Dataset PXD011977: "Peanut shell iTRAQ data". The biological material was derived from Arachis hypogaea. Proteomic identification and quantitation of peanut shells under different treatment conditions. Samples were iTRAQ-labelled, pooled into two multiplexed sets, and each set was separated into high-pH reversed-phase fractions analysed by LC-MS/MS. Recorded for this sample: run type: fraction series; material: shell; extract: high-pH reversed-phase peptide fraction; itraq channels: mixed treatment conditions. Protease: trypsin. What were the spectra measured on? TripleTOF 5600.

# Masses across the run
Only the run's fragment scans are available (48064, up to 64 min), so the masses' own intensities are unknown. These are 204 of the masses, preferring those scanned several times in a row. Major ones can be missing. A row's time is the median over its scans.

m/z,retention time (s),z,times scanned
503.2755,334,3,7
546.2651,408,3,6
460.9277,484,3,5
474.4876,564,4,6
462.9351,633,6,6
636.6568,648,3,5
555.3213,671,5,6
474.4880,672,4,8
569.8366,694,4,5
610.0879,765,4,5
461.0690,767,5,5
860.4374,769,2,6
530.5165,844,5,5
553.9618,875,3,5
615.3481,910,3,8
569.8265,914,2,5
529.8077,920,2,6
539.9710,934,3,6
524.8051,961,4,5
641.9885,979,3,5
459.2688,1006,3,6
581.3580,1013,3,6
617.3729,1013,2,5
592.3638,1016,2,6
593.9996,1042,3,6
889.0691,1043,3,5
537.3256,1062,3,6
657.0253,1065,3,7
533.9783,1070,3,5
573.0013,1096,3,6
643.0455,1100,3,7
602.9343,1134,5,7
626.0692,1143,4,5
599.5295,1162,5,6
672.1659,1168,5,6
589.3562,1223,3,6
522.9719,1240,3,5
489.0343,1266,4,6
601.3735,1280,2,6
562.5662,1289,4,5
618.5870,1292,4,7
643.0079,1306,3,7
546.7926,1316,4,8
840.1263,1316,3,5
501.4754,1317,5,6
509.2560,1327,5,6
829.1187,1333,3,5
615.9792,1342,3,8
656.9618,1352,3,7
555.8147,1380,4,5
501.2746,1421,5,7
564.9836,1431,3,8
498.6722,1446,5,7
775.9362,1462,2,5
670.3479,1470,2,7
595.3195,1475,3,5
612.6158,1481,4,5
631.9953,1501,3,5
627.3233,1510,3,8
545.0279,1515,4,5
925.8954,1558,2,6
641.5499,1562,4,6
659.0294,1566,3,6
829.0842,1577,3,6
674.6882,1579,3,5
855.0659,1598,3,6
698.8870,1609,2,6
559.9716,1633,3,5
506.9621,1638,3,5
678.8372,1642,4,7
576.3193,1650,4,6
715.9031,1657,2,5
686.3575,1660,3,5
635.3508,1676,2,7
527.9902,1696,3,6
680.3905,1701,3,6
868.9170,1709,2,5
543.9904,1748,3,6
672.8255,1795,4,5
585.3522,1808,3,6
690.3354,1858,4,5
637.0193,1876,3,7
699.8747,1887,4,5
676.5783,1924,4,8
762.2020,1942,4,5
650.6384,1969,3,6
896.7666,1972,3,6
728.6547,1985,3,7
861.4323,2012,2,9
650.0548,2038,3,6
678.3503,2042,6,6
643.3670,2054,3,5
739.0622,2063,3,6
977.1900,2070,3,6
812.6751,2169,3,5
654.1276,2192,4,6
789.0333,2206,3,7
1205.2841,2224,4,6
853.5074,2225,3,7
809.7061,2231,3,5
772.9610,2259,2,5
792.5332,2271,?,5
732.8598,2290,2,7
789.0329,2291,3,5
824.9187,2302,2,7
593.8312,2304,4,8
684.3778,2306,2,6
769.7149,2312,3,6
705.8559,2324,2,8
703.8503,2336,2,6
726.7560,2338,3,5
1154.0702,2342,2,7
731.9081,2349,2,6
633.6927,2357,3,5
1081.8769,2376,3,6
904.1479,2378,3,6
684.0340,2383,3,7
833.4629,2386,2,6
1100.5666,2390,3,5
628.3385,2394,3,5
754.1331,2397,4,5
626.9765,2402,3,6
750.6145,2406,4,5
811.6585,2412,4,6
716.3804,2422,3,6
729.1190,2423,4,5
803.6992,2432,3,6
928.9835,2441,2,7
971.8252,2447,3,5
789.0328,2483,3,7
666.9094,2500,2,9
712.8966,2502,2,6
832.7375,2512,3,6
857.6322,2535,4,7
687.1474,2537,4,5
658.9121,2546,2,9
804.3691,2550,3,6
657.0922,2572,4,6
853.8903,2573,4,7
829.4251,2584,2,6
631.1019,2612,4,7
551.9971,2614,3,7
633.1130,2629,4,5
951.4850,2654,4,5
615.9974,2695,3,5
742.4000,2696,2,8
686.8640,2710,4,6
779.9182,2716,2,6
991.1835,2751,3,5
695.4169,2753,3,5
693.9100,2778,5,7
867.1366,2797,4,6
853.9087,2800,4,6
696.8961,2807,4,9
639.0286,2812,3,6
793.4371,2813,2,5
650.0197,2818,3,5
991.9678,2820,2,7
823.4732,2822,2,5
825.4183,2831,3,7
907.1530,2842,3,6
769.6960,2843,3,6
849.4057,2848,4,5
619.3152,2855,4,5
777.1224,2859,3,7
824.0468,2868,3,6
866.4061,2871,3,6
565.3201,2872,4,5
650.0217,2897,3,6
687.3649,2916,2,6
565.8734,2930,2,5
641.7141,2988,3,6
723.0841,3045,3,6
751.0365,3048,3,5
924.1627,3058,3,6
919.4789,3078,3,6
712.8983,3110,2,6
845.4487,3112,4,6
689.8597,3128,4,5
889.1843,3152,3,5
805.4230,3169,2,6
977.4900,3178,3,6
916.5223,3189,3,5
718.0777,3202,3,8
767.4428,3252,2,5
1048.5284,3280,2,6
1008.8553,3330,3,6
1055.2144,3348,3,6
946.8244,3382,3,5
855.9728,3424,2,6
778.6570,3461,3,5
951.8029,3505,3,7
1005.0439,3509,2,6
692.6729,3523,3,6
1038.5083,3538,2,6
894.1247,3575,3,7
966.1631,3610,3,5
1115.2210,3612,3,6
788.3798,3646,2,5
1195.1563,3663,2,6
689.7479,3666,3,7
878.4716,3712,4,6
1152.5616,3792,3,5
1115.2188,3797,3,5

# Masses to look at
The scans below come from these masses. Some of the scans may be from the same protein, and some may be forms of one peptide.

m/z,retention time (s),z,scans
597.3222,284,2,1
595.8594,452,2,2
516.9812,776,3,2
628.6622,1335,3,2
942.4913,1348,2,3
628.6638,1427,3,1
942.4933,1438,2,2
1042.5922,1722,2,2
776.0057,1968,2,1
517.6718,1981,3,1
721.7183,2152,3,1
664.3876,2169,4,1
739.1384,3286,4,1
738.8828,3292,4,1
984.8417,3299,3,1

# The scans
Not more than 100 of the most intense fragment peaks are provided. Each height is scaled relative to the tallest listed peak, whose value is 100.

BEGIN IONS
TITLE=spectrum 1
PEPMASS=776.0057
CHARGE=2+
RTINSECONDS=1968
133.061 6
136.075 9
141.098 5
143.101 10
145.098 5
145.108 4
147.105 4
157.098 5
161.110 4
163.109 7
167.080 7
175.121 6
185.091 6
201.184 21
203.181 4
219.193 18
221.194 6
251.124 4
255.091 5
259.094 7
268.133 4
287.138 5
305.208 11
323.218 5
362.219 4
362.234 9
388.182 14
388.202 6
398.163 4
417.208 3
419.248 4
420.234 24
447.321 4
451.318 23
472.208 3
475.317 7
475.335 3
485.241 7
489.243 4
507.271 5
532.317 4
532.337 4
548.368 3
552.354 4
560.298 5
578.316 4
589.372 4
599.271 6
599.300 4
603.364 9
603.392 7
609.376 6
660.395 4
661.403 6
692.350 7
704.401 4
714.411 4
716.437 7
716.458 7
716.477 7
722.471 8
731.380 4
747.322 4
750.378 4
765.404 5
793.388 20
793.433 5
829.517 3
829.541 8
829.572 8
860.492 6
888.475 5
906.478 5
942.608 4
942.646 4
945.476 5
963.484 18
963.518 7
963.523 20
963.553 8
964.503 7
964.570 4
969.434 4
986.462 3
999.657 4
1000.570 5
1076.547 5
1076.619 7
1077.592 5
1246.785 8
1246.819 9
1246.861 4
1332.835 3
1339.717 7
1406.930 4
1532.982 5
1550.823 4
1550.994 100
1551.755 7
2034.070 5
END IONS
Peaks accounted for: 451.32 y1; 609.38 y3; 722.47 y4; 362.23 b1; 475.32 b2; 716.46 b4; 829.54 b5; 999.66 b7; 447.32 a2
Candidate sequences:
#1 [iTRAQ8plex]-GLQLILGTK[iTRAQ8plex] (confidence 0.90)
From: UDP-glucose:glycoprotein glucosyltransferase (Ahy_A10g050686, A0A445BA60)

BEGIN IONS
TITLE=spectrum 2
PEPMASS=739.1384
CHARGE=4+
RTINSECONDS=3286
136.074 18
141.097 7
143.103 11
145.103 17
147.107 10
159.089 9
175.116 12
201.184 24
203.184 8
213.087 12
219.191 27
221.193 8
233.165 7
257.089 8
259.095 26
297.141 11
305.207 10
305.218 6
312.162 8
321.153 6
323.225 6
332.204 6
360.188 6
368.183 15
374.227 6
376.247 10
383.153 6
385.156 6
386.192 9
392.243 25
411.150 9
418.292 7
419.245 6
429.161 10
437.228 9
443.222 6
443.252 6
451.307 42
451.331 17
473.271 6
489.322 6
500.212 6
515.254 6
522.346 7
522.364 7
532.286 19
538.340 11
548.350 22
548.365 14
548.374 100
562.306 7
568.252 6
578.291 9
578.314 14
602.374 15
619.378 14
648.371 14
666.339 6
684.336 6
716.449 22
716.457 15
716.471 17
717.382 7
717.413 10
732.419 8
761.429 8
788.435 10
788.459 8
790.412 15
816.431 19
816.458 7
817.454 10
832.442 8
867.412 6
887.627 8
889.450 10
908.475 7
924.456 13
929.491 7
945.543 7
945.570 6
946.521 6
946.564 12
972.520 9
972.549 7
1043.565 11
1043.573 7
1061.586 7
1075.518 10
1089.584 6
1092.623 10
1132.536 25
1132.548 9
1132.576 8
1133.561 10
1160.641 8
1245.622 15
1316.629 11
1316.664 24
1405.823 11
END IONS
Peaks accounted for: 175.12 y1; 648.37 y6; 945.54 y9; 473.27 y9^2; 1092.62 y10; 1245.62 y22^2; 376.25 b1; 578.31 b3; 788.44 b5
Candidate sequences:
#1 [iTRAQ8plex]-ASDPLQSMQEINQNFPSIVSSLSR isolated at M+1 (confidence 0.30)
From: UDP-glucose:glycoprotein glucosyltransferase (Ahy_A10g050686, A0A445BA60), if the peptide is right

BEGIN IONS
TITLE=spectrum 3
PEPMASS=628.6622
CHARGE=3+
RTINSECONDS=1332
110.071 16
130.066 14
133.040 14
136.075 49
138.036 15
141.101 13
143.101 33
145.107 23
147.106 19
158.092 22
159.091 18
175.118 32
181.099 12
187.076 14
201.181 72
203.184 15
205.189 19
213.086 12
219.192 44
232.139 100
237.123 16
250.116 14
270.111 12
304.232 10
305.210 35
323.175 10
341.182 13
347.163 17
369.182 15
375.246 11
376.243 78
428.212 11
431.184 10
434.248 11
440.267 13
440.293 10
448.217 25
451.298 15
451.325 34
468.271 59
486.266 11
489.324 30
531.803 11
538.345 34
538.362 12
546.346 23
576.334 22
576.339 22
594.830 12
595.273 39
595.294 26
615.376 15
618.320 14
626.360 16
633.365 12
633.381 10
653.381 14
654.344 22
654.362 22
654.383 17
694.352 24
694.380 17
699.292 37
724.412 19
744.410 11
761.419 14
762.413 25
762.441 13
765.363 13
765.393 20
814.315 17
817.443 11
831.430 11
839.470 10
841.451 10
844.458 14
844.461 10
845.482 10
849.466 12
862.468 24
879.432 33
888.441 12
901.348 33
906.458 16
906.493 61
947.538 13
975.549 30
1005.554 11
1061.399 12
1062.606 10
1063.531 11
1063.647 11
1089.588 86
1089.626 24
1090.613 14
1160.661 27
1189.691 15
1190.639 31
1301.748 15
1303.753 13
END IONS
Peaks accounted for: 175.12 y1; 232.14 y2; 347.16 y3; 448.22 y4; 595.29 y5; 694.35 y6; 765.39 y7; 879.43 y8; 376.24 b1; 489.32 b2; 546.35 b3; 633.38 b4; 762.44 b5; 849.47 b6; 906.49 b7; 1005.55 b8; 1190.64 b10; 158.09 y1-NH3; 431.18 y4-NH3; 615.38 b4-H2O; 744.41 b5-H2O; 305.21 intact tag
Candidate sequences:
#1 [iTRAQ8plex]-ALGSESGVNAVFTN[Deamidated]GR (confidence 0.99)
From: UDP-glucose:glycoprotein glucosyltransferase (Ahy_A10g050686, A0A445BA60)

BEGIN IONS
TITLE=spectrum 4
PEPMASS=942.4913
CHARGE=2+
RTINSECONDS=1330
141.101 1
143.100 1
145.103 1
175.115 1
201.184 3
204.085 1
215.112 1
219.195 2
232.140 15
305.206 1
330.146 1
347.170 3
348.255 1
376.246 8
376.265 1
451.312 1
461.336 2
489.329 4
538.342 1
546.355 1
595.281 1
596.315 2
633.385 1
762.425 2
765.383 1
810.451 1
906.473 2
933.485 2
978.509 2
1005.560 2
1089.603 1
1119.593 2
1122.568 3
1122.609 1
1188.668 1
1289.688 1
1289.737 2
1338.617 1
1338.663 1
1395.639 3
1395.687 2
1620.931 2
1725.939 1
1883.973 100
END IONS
Same neutral mass as scan 3, at another charge and at about the same time. Recurring here: scan 3's b4, b5, b7, b8, y2, y3, y5 and y7.
Peaks accounted for: 232.14 y2; 347.17 y3; 595.28 y5; 765.38 y7; 978.51 y9; 1122.57 y11; 1338.62 y13; 1395.64 y14; 376.25 b1; 489.33 b2; 546.36 b3; 633.39 b4; 762.43 b5; 906.47 b7; 1005.56 b8; 1119.59 b9; 1289.69 b11; 215.11 y2-NH3; 330.15 y3-NH3; 348.26 a1; 461.34 a2; 933.49 prec-H2O^2; 1883.97 prec
Candidate sequences:
#1 [iTRAQ8plex]-ALGSESGVNAVFTN[Deamidated]GR (confidence 0.99)
From: UDP-glucose:glycoprotein glucosyltransferase (Ahy_A10g050686, A0A445BA60)

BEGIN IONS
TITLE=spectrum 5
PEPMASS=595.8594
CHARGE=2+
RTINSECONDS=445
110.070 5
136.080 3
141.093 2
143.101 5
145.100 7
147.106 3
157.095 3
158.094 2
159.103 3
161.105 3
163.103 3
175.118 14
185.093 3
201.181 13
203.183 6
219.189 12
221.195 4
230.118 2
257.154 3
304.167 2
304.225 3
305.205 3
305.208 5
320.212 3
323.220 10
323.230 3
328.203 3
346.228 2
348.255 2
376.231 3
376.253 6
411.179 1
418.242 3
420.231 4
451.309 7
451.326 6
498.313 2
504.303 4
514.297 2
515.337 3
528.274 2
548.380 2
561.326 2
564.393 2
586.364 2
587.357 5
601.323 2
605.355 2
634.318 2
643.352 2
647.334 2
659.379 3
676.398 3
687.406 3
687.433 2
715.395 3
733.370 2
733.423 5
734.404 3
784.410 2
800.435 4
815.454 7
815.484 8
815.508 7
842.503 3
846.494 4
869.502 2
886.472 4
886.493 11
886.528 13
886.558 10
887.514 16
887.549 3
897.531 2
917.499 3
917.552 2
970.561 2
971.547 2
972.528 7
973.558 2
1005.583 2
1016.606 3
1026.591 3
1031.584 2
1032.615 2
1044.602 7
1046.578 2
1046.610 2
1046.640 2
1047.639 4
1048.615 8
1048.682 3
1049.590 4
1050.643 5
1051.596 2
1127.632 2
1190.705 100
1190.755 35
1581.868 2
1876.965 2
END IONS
Peaks accounted for: 175.12 y1; 515.34 y5; 586.36 y6; 687.41 y7; 815.48 y8; 376.25 b1; 504.30 b2; 605.36 b3; 676.40 b4; 733.42 b5; 846.49 b6; 917.55 b7; 1016.61 b8; 158.09 y1-NH3; 328.20 y3-NH3; 498.31 y5-NH3; 659.38 b4-NH3; 715.40 b5-H2O; 348.26 a1; 587.36 prec-NH3^2
Candidate sequences:
#1 [iTRAQ8plex]-AQTAGIAVR (confidence 0.90)
From: MI domain-containing protein (Ahy_B01g054119, A0A445ATC1)

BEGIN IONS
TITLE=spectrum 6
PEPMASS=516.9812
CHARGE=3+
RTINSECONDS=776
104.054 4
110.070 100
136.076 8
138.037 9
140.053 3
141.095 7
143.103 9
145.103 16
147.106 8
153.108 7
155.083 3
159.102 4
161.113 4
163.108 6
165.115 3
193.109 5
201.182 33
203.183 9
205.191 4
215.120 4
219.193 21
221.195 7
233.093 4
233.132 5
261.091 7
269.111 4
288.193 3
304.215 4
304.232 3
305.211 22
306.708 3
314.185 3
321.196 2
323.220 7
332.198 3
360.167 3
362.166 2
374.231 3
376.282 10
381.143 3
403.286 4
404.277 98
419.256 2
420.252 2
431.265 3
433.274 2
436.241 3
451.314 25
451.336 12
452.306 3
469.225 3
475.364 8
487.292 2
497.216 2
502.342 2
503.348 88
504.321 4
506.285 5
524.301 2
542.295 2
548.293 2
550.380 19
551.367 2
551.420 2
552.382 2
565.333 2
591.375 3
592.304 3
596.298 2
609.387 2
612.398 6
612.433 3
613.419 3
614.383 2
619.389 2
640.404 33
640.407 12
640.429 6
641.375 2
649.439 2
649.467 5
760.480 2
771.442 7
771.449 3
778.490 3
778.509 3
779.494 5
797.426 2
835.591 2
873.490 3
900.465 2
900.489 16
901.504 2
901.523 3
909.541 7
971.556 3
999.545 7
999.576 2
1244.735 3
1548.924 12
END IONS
Peaks accounted for: 451.31 y1; 550.38 y2; 649.47 y3; 778.49 y4; 909.54 y5; 404.28 b1; 503.35 b2; 640.41 b3; 771.45 b4; 900.49 b5; 999.55 b6; 760.48 y4-H2O; 376.28 a1; 475.36 a2; 971.56 a6; 1548.92 prec; 233.09 int ME-CO; 261.09 int ME; 497.22 int VHME; 104.05 imm. M; 110.07 imm. H; 305.21 intact tag
Candidate sequences:
#1 [iTRAQ8plex]-VVHMEVVK[iTRAQ8plex] (confidence 0.99)
From: UDP-glucose:glycoprotein glucosyltransferase (Ahy_A10g050686, A0A445BA60)

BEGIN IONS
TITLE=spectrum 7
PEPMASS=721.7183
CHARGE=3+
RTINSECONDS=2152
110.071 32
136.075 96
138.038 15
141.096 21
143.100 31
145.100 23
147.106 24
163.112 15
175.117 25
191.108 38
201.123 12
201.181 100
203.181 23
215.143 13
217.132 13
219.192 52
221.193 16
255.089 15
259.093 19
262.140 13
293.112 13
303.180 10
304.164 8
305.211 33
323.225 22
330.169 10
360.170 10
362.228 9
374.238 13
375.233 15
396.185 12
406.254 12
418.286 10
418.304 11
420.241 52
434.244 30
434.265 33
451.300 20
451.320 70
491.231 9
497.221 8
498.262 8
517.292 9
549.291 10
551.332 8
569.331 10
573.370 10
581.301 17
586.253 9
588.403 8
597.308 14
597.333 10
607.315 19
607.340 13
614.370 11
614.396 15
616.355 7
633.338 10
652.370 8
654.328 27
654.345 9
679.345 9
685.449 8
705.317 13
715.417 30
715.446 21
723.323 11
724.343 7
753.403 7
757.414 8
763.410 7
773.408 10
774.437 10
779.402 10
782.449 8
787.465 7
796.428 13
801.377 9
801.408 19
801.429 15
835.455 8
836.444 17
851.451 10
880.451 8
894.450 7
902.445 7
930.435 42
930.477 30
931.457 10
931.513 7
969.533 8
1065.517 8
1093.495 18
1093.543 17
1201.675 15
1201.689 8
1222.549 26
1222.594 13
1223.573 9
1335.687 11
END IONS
Peaks accounted for: 614.37 y2; 715.42 y3; 434.24 b1; 597.31 b2; 654.33 b3; 801.41 b4; 930.44 b5; 1093.50 b6; 1222.55 b7; 406.25 a1; 902.45 a5; 136.08 imm. Y
Candidate sequences:
#1 [iTRAQ8plex]-EYGFEYELITYK[iTRAQ8plex] (confidence 0.98)
From: UDP-glucose:glycoprotein glucosyltransferase (Ahy_A10g050686, A0A445BA60)

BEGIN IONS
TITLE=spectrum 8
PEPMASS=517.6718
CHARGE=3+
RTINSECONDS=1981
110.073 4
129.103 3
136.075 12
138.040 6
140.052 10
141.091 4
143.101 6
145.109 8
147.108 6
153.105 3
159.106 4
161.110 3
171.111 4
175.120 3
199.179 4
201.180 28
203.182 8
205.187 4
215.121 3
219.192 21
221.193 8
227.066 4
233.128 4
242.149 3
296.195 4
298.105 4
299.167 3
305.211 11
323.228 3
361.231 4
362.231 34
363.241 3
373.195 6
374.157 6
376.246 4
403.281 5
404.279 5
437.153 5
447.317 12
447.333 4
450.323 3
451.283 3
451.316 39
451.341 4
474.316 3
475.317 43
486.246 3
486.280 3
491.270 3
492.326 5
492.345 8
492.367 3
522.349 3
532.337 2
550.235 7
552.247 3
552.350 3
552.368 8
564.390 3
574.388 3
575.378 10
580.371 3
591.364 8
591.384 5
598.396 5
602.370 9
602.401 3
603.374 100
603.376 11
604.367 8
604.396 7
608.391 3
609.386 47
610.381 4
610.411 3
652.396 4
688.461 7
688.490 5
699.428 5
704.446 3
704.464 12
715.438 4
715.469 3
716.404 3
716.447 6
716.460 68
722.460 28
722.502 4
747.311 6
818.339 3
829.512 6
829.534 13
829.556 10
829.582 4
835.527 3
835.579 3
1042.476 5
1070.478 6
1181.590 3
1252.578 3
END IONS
Same neutral mass as scan 1, at another charge and at about the same time. Recurring here: that scan's b1, b2, b4, b5, y1, y3 and y4.
Peaks accounted for: 451.32 y1; 552.37 y2; 609.39 y3; 722.46 y4; 362.23 b1; 475.32 b2; 603.38 b3; 716.46 b4; 829.53 b5; 591.38 y3-H2O; 296.20 y3-H2O^2; 704.46 y4-H2O; 699.43 b4-NH3; 447.32 a2; 575.38 a3; 688.46 a4; 305.21 intact tag
Candidate sequences:
#1 [iTRAQ8plex]-GLQLILGTK[iTRAQ8plex] (confidence 0.99)
From: UDP-glucose:glycoprotein glucosyltransferase (Ahy_A10g050686, A0A445BA60)

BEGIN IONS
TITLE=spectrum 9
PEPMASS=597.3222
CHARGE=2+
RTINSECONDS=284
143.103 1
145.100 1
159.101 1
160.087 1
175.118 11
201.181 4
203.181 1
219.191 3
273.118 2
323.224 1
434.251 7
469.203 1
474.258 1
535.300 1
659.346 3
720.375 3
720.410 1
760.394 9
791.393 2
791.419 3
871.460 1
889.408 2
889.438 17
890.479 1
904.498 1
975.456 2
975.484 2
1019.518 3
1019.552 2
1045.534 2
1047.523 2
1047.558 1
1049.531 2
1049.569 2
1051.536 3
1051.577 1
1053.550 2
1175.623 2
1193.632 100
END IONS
Peaks accounted for: 175.12 y1; 474.26 y4; 659.35 y6; 760.39 y7; 434.25 b1; 535.30 b2; 720.38 b4; 791.42 b5; 904.50 b6; 1019.52 b7; 273.12 y2-NH3; 1193.63 prec
Candidate sequences:
#1 [iTRAQ8plex]-ETGQAIDR (confidence 0.65)
#2 [iTRAQ8plex]-ETGQALDR (confidence 0.30)
I/L variants: identical fragment masses.
From: Gamma carbonic anhydrase 1 (Ahy_B06g086132, A0A444YWV3)

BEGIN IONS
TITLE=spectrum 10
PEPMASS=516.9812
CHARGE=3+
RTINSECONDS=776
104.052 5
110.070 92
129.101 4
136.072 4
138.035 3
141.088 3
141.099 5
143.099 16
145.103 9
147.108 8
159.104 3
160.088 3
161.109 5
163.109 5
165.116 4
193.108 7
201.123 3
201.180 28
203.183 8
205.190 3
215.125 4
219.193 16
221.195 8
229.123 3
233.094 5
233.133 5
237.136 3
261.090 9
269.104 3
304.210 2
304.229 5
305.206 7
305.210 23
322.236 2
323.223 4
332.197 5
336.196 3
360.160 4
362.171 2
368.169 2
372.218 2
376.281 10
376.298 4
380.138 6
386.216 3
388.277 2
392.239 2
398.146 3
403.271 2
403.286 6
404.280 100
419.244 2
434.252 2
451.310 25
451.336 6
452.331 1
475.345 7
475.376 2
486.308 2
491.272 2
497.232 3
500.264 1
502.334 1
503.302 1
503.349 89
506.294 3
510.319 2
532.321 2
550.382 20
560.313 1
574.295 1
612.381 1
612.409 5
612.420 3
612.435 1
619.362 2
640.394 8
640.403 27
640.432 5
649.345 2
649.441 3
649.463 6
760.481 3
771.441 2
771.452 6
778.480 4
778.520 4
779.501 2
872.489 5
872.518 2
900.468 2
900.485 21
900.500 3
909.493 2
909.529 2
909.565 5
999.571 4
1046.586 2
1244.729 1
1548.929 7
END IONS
The same precursor as scan 6 and at about the same time. Recurring here: that scan's b3, b4, b5, y1, y2, y3, y4 and y5.
Peaks accounted for: 451.31 y1; 550.38 y2; 649.46 y3; 778.48 y4; 909.53 y5; 1046.59 y6; 404.28 b1; 503.35 b2; 640.40 b3; 771.45 b4; 900.49 b5; 999.57 b6; 760.48 y4-H2O; 491.27 b6-H2O^2; 376.28 a1; 475.35 a2; 612.41 a3; 872.49 a5; 1548.93 prec; 233.09 int ME-CO; 261.09 int ME; 269.10 int HM; 380.14 int HME-H2O; 398.15 int HME; 104.05 imm. M; 110.07 imm. H; 305.21 intact tag
Candidate sequences:
#1 [iTRAQ8plex]-VVHMEVVK[iTRAQ8plex] (confidence 0.99)
From: UDP-glucose:glycoprotein glucosyltransferase (Ahy_A10g050686, A0A445BA60)

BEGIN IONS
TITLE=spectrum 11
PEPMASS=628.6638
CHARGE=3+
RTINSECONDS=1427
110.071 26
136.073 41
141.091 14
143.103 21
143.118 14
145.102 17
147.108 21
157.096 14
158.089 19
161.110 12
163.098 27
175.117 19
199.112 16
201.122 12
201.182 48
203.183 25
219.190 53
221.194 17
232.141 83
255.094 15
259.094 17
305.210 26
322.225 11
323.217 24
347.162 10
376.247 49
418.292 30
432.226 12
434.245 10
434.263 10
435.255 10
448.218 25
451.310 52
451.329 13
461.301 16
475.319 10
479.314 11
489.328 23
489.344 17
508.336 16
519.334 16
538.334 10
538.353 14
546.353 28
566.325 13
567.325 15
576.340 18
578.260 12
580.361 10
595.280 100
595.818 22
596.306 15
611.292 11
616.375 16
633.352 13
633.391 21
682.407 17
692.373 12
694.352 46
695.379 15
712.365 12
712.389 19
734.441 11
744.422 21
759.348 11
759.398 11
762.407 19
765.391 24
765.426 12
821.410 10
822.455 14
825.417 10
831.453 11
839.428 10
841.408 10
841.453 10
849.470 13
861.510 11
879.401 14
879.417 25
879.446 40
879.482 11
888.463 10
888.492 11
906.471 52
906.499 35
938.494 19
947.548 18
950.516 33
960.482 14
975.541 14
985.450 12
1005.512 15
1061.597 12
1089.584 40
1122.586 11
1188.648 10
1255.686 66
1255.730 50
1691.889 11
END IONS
Same neutral mass as scan 4, at another charge, but 2 min later. Recurring here: that scan's b2, b3, b4, b7, y2, y3, y5 and y7.
Peaks accounted for: 175.12 y1; 232.14 y2; 347.16 y3; 448.22 y4; 595.28 y5; 694.35 y6; 765.39 y7; 879.45 y8; 376.25 b1; 489.33 b2; 546.35 b3; 633.39 b4; 849.47 b6; 906.47 b7; 578.26 y5-NH3; 960.48 y9-H2O; 744.42 b5-H2O; 831.45 b6-H2O; 888.46 b7-H2O; 432.23 int NAVF; 305.21 intact tag
Candidate sequences:
#1 [iTRAQ8plex]-ALGSESGVNAVFTN[Deamidated]GR (confidence 0.99)
From: UDP-glucose:glycoprotein glucosyltransferase (Ahy_A10g050686, A0A445BA60)

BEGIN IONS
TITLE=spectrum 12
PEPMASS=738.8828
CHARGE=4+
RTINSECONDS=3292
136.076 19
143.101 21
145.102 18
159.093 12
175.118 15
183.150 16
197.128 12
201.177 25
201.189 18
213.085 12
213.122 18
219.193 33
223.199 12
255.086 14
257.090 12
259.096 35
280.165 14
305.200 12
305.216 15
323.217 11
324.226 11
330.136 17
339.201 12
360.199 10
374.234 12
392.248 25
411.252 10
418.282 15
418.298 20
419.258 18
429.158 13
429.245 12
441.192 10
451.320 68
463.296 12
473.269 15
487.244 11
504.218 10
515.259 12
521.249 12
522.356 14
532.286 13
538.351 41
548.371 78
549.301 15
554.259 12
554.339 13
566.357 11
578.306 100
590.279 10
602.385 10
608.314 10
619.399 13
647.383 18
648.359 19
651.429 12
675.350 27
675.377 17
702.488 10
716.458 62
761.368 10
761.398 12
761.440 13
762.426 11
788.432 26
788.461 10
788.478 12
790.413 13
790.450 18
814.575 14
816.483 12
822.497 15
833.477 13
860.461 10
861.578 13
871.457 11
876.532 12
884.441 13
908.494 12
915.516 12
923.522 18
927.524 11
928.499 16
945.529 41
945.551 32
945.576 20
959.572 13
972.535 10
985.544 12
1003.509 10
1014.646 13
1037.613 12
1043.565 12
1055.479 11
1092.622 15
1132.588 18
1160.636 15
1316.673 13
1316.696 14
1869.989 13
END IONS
Peaks accounted for: 175.12 y1; 549.30 y5; 648.36 y6; 761.44 y7; 945.53 y9; 473.27 y9^2; 1092.62 y10; 578.31 b3; 675.35 b4; 788.43 b5; 1003.51 b7; 927.52 y9-H2O; 928.50 y9-NH3; 1316.70 y12-H2O; 985.54 b7-H2O
Candidate sequences:
#1 [iTRAQ8plex]-ASDPLQSMQEINQNFPSIVSSLSR (confidence 0.90)
From: UDP-glucose:glycoprotein glucosyltransferase (Ahy_A10g050686, A0A445BA60)

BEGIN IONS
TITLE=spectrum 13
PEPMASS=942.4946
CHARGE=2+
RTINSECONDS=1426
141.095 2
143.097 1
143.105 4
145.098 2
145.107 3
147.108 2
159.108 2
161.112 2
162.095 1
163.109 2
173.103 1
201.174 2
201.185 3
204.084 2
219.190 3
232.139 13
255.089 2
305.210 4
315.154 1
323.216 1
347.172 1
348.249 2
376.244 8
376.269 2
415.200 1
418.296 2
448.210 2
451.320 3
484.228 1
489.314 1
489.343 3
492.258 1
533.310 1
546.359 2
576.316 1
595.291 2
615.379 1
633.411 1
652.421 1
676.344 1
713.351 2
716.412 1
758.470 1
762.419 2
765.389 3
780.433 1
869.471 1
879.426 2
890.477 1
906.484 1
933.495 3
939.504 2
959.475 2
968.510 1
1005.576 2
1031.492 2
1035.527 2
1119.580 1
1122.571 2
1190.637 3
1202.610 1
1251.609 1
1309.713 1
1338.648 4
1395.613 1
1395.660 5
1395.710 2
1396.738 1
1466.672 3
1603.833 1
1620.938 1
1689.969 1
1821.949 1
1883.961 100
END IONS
The same neutral mass as scan 11, in a different charge state and at about the same time. Recurring here: scan 11's b3, b7, y2, y3, y4, y5, y7 and y8.
Peaks accounted for: 232.14 y2; 347.17 y3; 448.21 y4; 595.29 y5; 765.39 y7; 879.43 y8; 1035.53 y10; 1122.57 y11; 1251.61 y12; 1338.65 y13; 1395.66 y14; 376.24 b1; 489.34 b2; 546.36 b3; 762.42 b5; 906.48 b7; 1119.58 b9; 1190.64 b10; 676.34 y6-H2O; 615.38 b4-H2O; 348.25 a1; 933.50 prec-H2O^2
Candidate sequences:
#1 [iTRAQ8plex]-ALGSESGVNAVFTN[Deamidated]GR (confidence 0.99)
From: UDP-glucose:glycoprotein glucosyltransferase (Ahy_A10g050686, A0A445BA60)

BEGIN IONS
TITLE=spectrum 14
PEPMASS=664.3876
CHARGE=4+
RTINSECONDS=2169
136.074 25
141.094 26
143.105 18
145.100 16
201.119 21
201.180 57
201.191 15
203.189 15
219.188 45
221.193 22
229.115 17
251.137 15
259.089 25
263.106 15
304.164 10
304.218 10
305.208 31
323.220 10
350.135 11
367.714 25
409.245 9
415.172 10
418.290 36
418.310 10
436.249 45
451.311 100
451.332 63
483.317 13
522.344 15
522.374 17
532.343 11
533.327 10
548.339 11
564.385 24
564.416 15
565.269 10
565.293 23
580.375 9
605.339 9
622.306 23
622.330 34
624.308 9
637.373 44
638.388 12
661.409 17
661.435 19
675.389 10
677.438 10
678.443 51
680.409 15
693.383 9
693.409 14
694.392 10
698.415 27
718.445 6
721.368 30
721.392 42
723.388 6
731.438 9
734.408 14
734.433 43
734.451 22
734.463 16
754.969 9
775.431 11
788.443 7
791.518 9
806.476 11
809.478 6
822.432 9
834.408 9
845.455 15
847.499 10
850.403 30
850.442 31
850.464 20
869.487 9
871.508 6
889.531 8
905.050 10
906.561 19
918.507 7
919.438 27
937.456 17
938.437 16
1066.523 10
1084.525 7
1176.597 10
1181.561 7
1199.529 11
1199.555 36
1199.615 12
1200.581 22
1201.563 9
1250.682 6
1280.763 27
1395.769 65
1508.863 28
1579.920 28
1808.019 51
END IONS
Peaks accounted for: 451.31 y1; 522.34 y2; 637.37 y3; 734.43 y4; 367.71 y4^2; 847.50 y5; 845.46 y13^2; 418.29 b1; 483.32 b3^2; 1280.76 b6; 1395.77 b7; 1508.86 b8; 1579.92 b9; 1808.02 b11; 305.21 intact tag
Candidate sequences:
#1 [iTRAQ8plex]-IK[iTRAQ8plex]DSLDDLALDIPN[Deamidated]AK[iTRAQ8plex] (confidence 0.99)
From: MI domain-containing protein (Ahy_B01g054119, A0A445ATC1)

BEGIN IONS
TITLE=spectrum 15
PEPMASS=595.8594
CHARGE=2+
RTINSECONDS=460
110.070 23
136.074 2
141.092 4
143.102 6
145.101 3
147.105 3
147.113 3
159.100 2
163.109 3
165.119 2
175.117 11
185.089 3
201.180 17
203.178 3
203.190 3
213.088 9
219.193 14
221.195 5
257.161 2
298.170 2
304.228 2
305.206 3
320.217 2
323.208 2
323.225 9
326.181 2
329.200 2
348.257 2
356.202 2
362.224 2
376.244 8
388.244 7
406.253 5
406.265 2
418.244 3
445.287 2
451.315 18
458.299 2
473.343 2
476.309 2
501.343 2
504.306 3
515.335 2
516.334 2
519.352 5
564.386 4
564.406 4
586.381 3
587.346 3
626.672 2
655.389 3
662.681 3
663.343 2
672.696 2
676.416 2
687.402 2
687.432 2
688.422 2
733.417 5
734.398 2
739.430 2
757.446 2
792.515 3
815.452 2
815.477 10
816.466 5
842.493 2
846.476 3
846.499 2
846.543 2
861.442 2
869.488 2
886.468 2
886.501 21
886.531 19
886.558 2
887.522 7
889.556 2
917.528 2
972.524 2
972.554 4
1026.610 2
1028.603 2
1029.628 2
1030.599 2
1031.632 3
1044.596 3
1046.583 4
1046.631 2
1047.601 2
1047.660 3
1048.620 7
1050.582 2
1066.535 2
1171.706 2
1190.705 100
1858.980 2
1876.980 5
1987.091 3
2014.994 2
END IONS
Same precursor as scan 5 and at about the same time. The peaks in common include scan 5's b1, b2, b5, b6, y1, y5, y7 and y8.
Peaks accounted for: 175.12 y1; 458.30 y4; 515.34 y5; 687.40 y7; 815.48 y8; 376.24 b1; 504.31 b2; 733.42 b5; 846.50 b6; 917.53 b7; 257.16 y2-NH3; 348.26 a1; 476.31 a2; 587.35 prec-NH3^2; 1190.71 prec
Candidate sequences:
#1 [iTRAQ8plex]-AQTAGIAVR (confidence 0.90)
From: MI domain-containing protein (Ahy_B01g054119, A0A445ATC1)

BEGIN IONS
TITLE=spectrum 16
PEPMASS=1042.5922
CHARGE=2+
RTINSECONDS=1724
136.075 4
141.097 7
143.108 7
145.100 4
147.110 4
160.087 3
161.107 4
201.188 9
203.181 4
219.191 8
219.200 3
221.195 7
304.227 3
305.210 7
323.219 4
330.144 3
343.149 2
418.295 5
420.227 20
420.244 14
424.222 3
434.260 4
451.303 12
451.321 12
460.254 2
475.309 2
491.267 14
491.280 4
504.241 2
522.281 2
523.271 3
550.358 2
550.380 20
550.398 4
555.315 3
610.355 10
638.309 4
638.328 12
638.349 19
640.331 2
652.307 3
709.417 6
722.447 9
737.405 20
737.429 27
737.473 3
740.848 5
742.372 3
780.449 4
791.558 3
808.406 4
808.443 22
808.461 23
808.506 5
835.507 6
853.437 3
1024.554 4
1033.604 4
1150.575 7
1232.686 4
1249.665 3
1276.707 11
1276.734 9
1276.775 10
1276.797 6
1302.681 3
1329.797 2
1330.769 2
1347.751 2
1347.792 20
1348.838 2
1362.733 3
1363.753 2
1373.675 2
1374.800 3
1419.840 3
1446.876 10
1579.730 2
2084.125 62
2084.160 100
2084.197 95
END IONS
Peaks accounted for: 451.32 y1; 550.38 y2; 722.45 y4; 835.51 y5; 1276.73 y10; 1347.79 y11; 420.24 b1; 491.28 b2; 638.35 b3; 737.41 b4; 808.44 b5; 1150.58 b9; 1249.67 b10; 1362.73 b11; 1330.77 y11-NH3; 610.36 a3; 709.42 a4; 780.45 a5; 1033.60 prec-H2O^2; 2084.16 prec; 555.32 int PSASVI; 305.21 intact tag
Candidate sequences:
#1 [iTRAQ8plex]-DAFVAPSASVIGDVK[iTRAQ8plex] (confidence 0.99)
From: Gamma carbonic anhydrase 1 (Ahy_B06g086132, A0A444YWV3)

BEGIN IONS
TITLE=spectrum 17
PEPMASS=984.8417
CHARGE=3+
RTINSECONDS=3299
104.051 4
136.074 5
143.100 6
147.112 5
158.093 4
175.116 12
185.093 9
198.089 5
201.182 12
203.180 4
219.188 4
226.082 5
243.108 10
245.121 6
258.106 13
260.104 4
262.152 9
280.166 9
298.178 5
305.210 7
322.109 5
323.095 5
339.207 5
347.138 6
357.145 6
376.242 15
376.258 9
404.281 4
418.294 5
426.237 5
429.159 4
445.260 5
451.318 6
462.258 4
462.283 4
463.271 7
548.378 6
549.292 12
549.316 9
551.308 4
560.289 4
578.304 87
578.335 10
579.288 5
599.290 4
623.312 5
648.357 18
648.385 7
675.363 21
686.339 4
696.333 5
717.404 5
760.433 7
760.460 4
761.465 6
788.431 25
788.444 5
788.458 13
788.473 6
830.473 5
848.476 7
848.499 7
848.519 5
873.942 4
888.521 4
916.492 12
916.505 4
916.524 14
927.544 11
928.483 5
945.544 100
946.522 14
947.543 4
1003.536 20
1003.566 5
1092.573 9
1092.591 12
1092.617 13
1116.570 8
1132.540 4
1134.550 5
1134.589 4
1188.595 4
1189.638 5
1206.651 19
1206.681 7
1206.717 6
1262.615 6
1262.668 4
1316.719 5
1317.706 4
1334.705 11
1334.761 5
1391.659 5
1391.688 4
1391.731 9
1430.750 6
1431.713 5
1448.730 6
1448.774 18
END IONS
Same neutral mass as scan 12, at another charge and at about the same time. Shared peaks include scan 12's b3, b4, b5, y1, y5, y6, y9 and y10.
Peaks accounted for: 175.12 y1; 262.15 y2; 462.26 y4; 549.29 y5; 648.36 y6; 761.47 y7; 848.48 y8; 945.54 y9; 1092.62 y10; 1206.65 y11; 1334.71 y12; 1448.73 y13; 376.24 b1; 578.30 b3; 675.36 b4; 788.44 b5; 916.51 b6; 1003.54 b7; 1134.59 b8; 1262.62 b9; 1391.69 b10; 158.09 y1-NH3; 245.12 y2-NH3; 830.47 y8-H2O; 927.54 y9-H2O; 1189.64 y11-NH3; 1316.72 y12-H2O; 1430.75 y13-H2O; 1431.71 y13-NH3; 560.29 b3-H2O; 1116.57 b8-H2O; 185.09 int PS; 243.11 int NQ; 258.11 int QE; 260.10 int MQ; 280.17 int PSI-H2O; 298.18 int PSI; 347.14 int QSM; 426.24 int PLQS; 104.05 imm. M; 305.21 intact tag
Candidate sequences:
#1 [iTRAQ8plex]-ASDPLQSMQEINQNFPSIVSSLSR (confidence 0.99)
From: UDP-glucose:glycoprotein glucosyltransferase (Ahy_A10g050686, A0A445BA60)

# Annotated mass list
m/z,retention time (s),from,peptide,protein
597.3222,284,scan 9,[iTRAQ8plex]-ETGQAIDR (I or L uncertain),Gamma carbonic anhydrase 1 (A0A444YWV3)
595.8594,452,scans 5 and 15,[iTRAQ8plex]-AQTAGIAVR,MI domain-containing protein (A0A445ATC1)
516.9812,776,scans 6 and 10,[iTRAQ8plex]-VVHMEVVK[iTRAQ8plex],UDP-glucose:glycoprotein glucosyltransferase (A0A445BA60)
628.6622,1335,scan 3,[iTRAQ8plex]-ALGSESGVNAVFTN[Deamidated]GR,UDP-glucose:glycoprotein glucosyltransferase (A0A445BA60)
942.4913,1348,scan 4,[iTRAQ8plex]-ALGSESGVNAVFTN[Deamidated]GR,UDP-glucose:glycoprotein glucosyltransferase (A0A445BA60)
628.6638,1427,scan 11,[iTRAQ8plex]-ALGSESGVNAVFTN[Deamidated]GR,UDP-glucose:glycoprotein glucosyltransferase (A0A445BA60)
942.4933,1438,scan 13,[iTRAQ8plex]-ALGSESGVNAVFTN[Deamidated]GR,UDP-glucose:glycoprotein glucosyltransferase (A0A445BA60)
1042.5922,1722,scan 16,[iTRAQ8plex]-DAFVAPSASVIGDVK[iTRAQ8plex],Gamma carbonic anhydrase 1 (A0A444YWV3)
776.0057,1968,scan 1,[iTRAQ8plex]-GLQLILGTK[iTRAQ8plex],UDP-glucose:glycoprotein glucosyltransferase (A0A445BA60)
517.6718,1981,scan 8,[iTRAQ8plex]-GLQLILGTK[iTRAQ8plex],UDP-glucose:glycoprotein glucosyltransferase (A0A445BA60)
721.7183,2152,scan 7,[iTRAQ8plex]-EYGFEYELITYK[iTRAQ8plex],UDP-glucose:glycoprotein glucosyltransferase (A0A445BA60)
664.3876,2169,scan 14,[iTRAQ8plex]-IK[iTRAQ8plex]DSLDDLALDIPN[Deamidated]AK[iTRAQ8plex],MI domain-containing protein (A0A445ATC1)
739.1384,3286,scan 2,[iTRAQ8plex]-ASDPLQSMQEINQNFPSIVSSLSR isolated at M+1 (only a guess),"UDP-glucose:glycoprotein glucosyltransferase (A0A445BA60), if the peptide is right"
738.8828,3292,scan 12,[iTRAQ8plex]-ASDPLQSMQEINQNFPSIVSSLSR,UDP-glucose:glycoprotein glucosyltransferase (A0A445BA60)
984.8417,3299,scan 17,[iTRAQ8plex]-ASDPLQSMQEINQNFPSIVSSLSR,UDP-glucose:glycoprotein glucosyltransferase (A0A445BA60)

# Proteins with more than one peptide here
- Scans 1, 3, 4, 6, 7, 8, 10, 11, 12, 13 and 17: 5 peptides of UDP-glucose:glycoprotein glucosyltransferase (Ahy_A10g050686, A0A445BA60). These scans cover residues 375-398, 938-953, 1190-1198, 1264-1271 and 1387-1398 of its 1638 residues. Scan 2 may belong here too.
- Scans 5, 14 and 15: 2 peptides of MI domain-containing protein (Ahy_B01g054119, A0A445ATC1). These scans cover residues 53-61 and 663-678 of its 954 residues.
- Scans 9 and 16: 2 peptides of Gamma carbonic anhydrase 1 (Ahy_B06g086132, A0A444YWV3). These scans cover residues 17-24 and 58-72 of its 273 residues.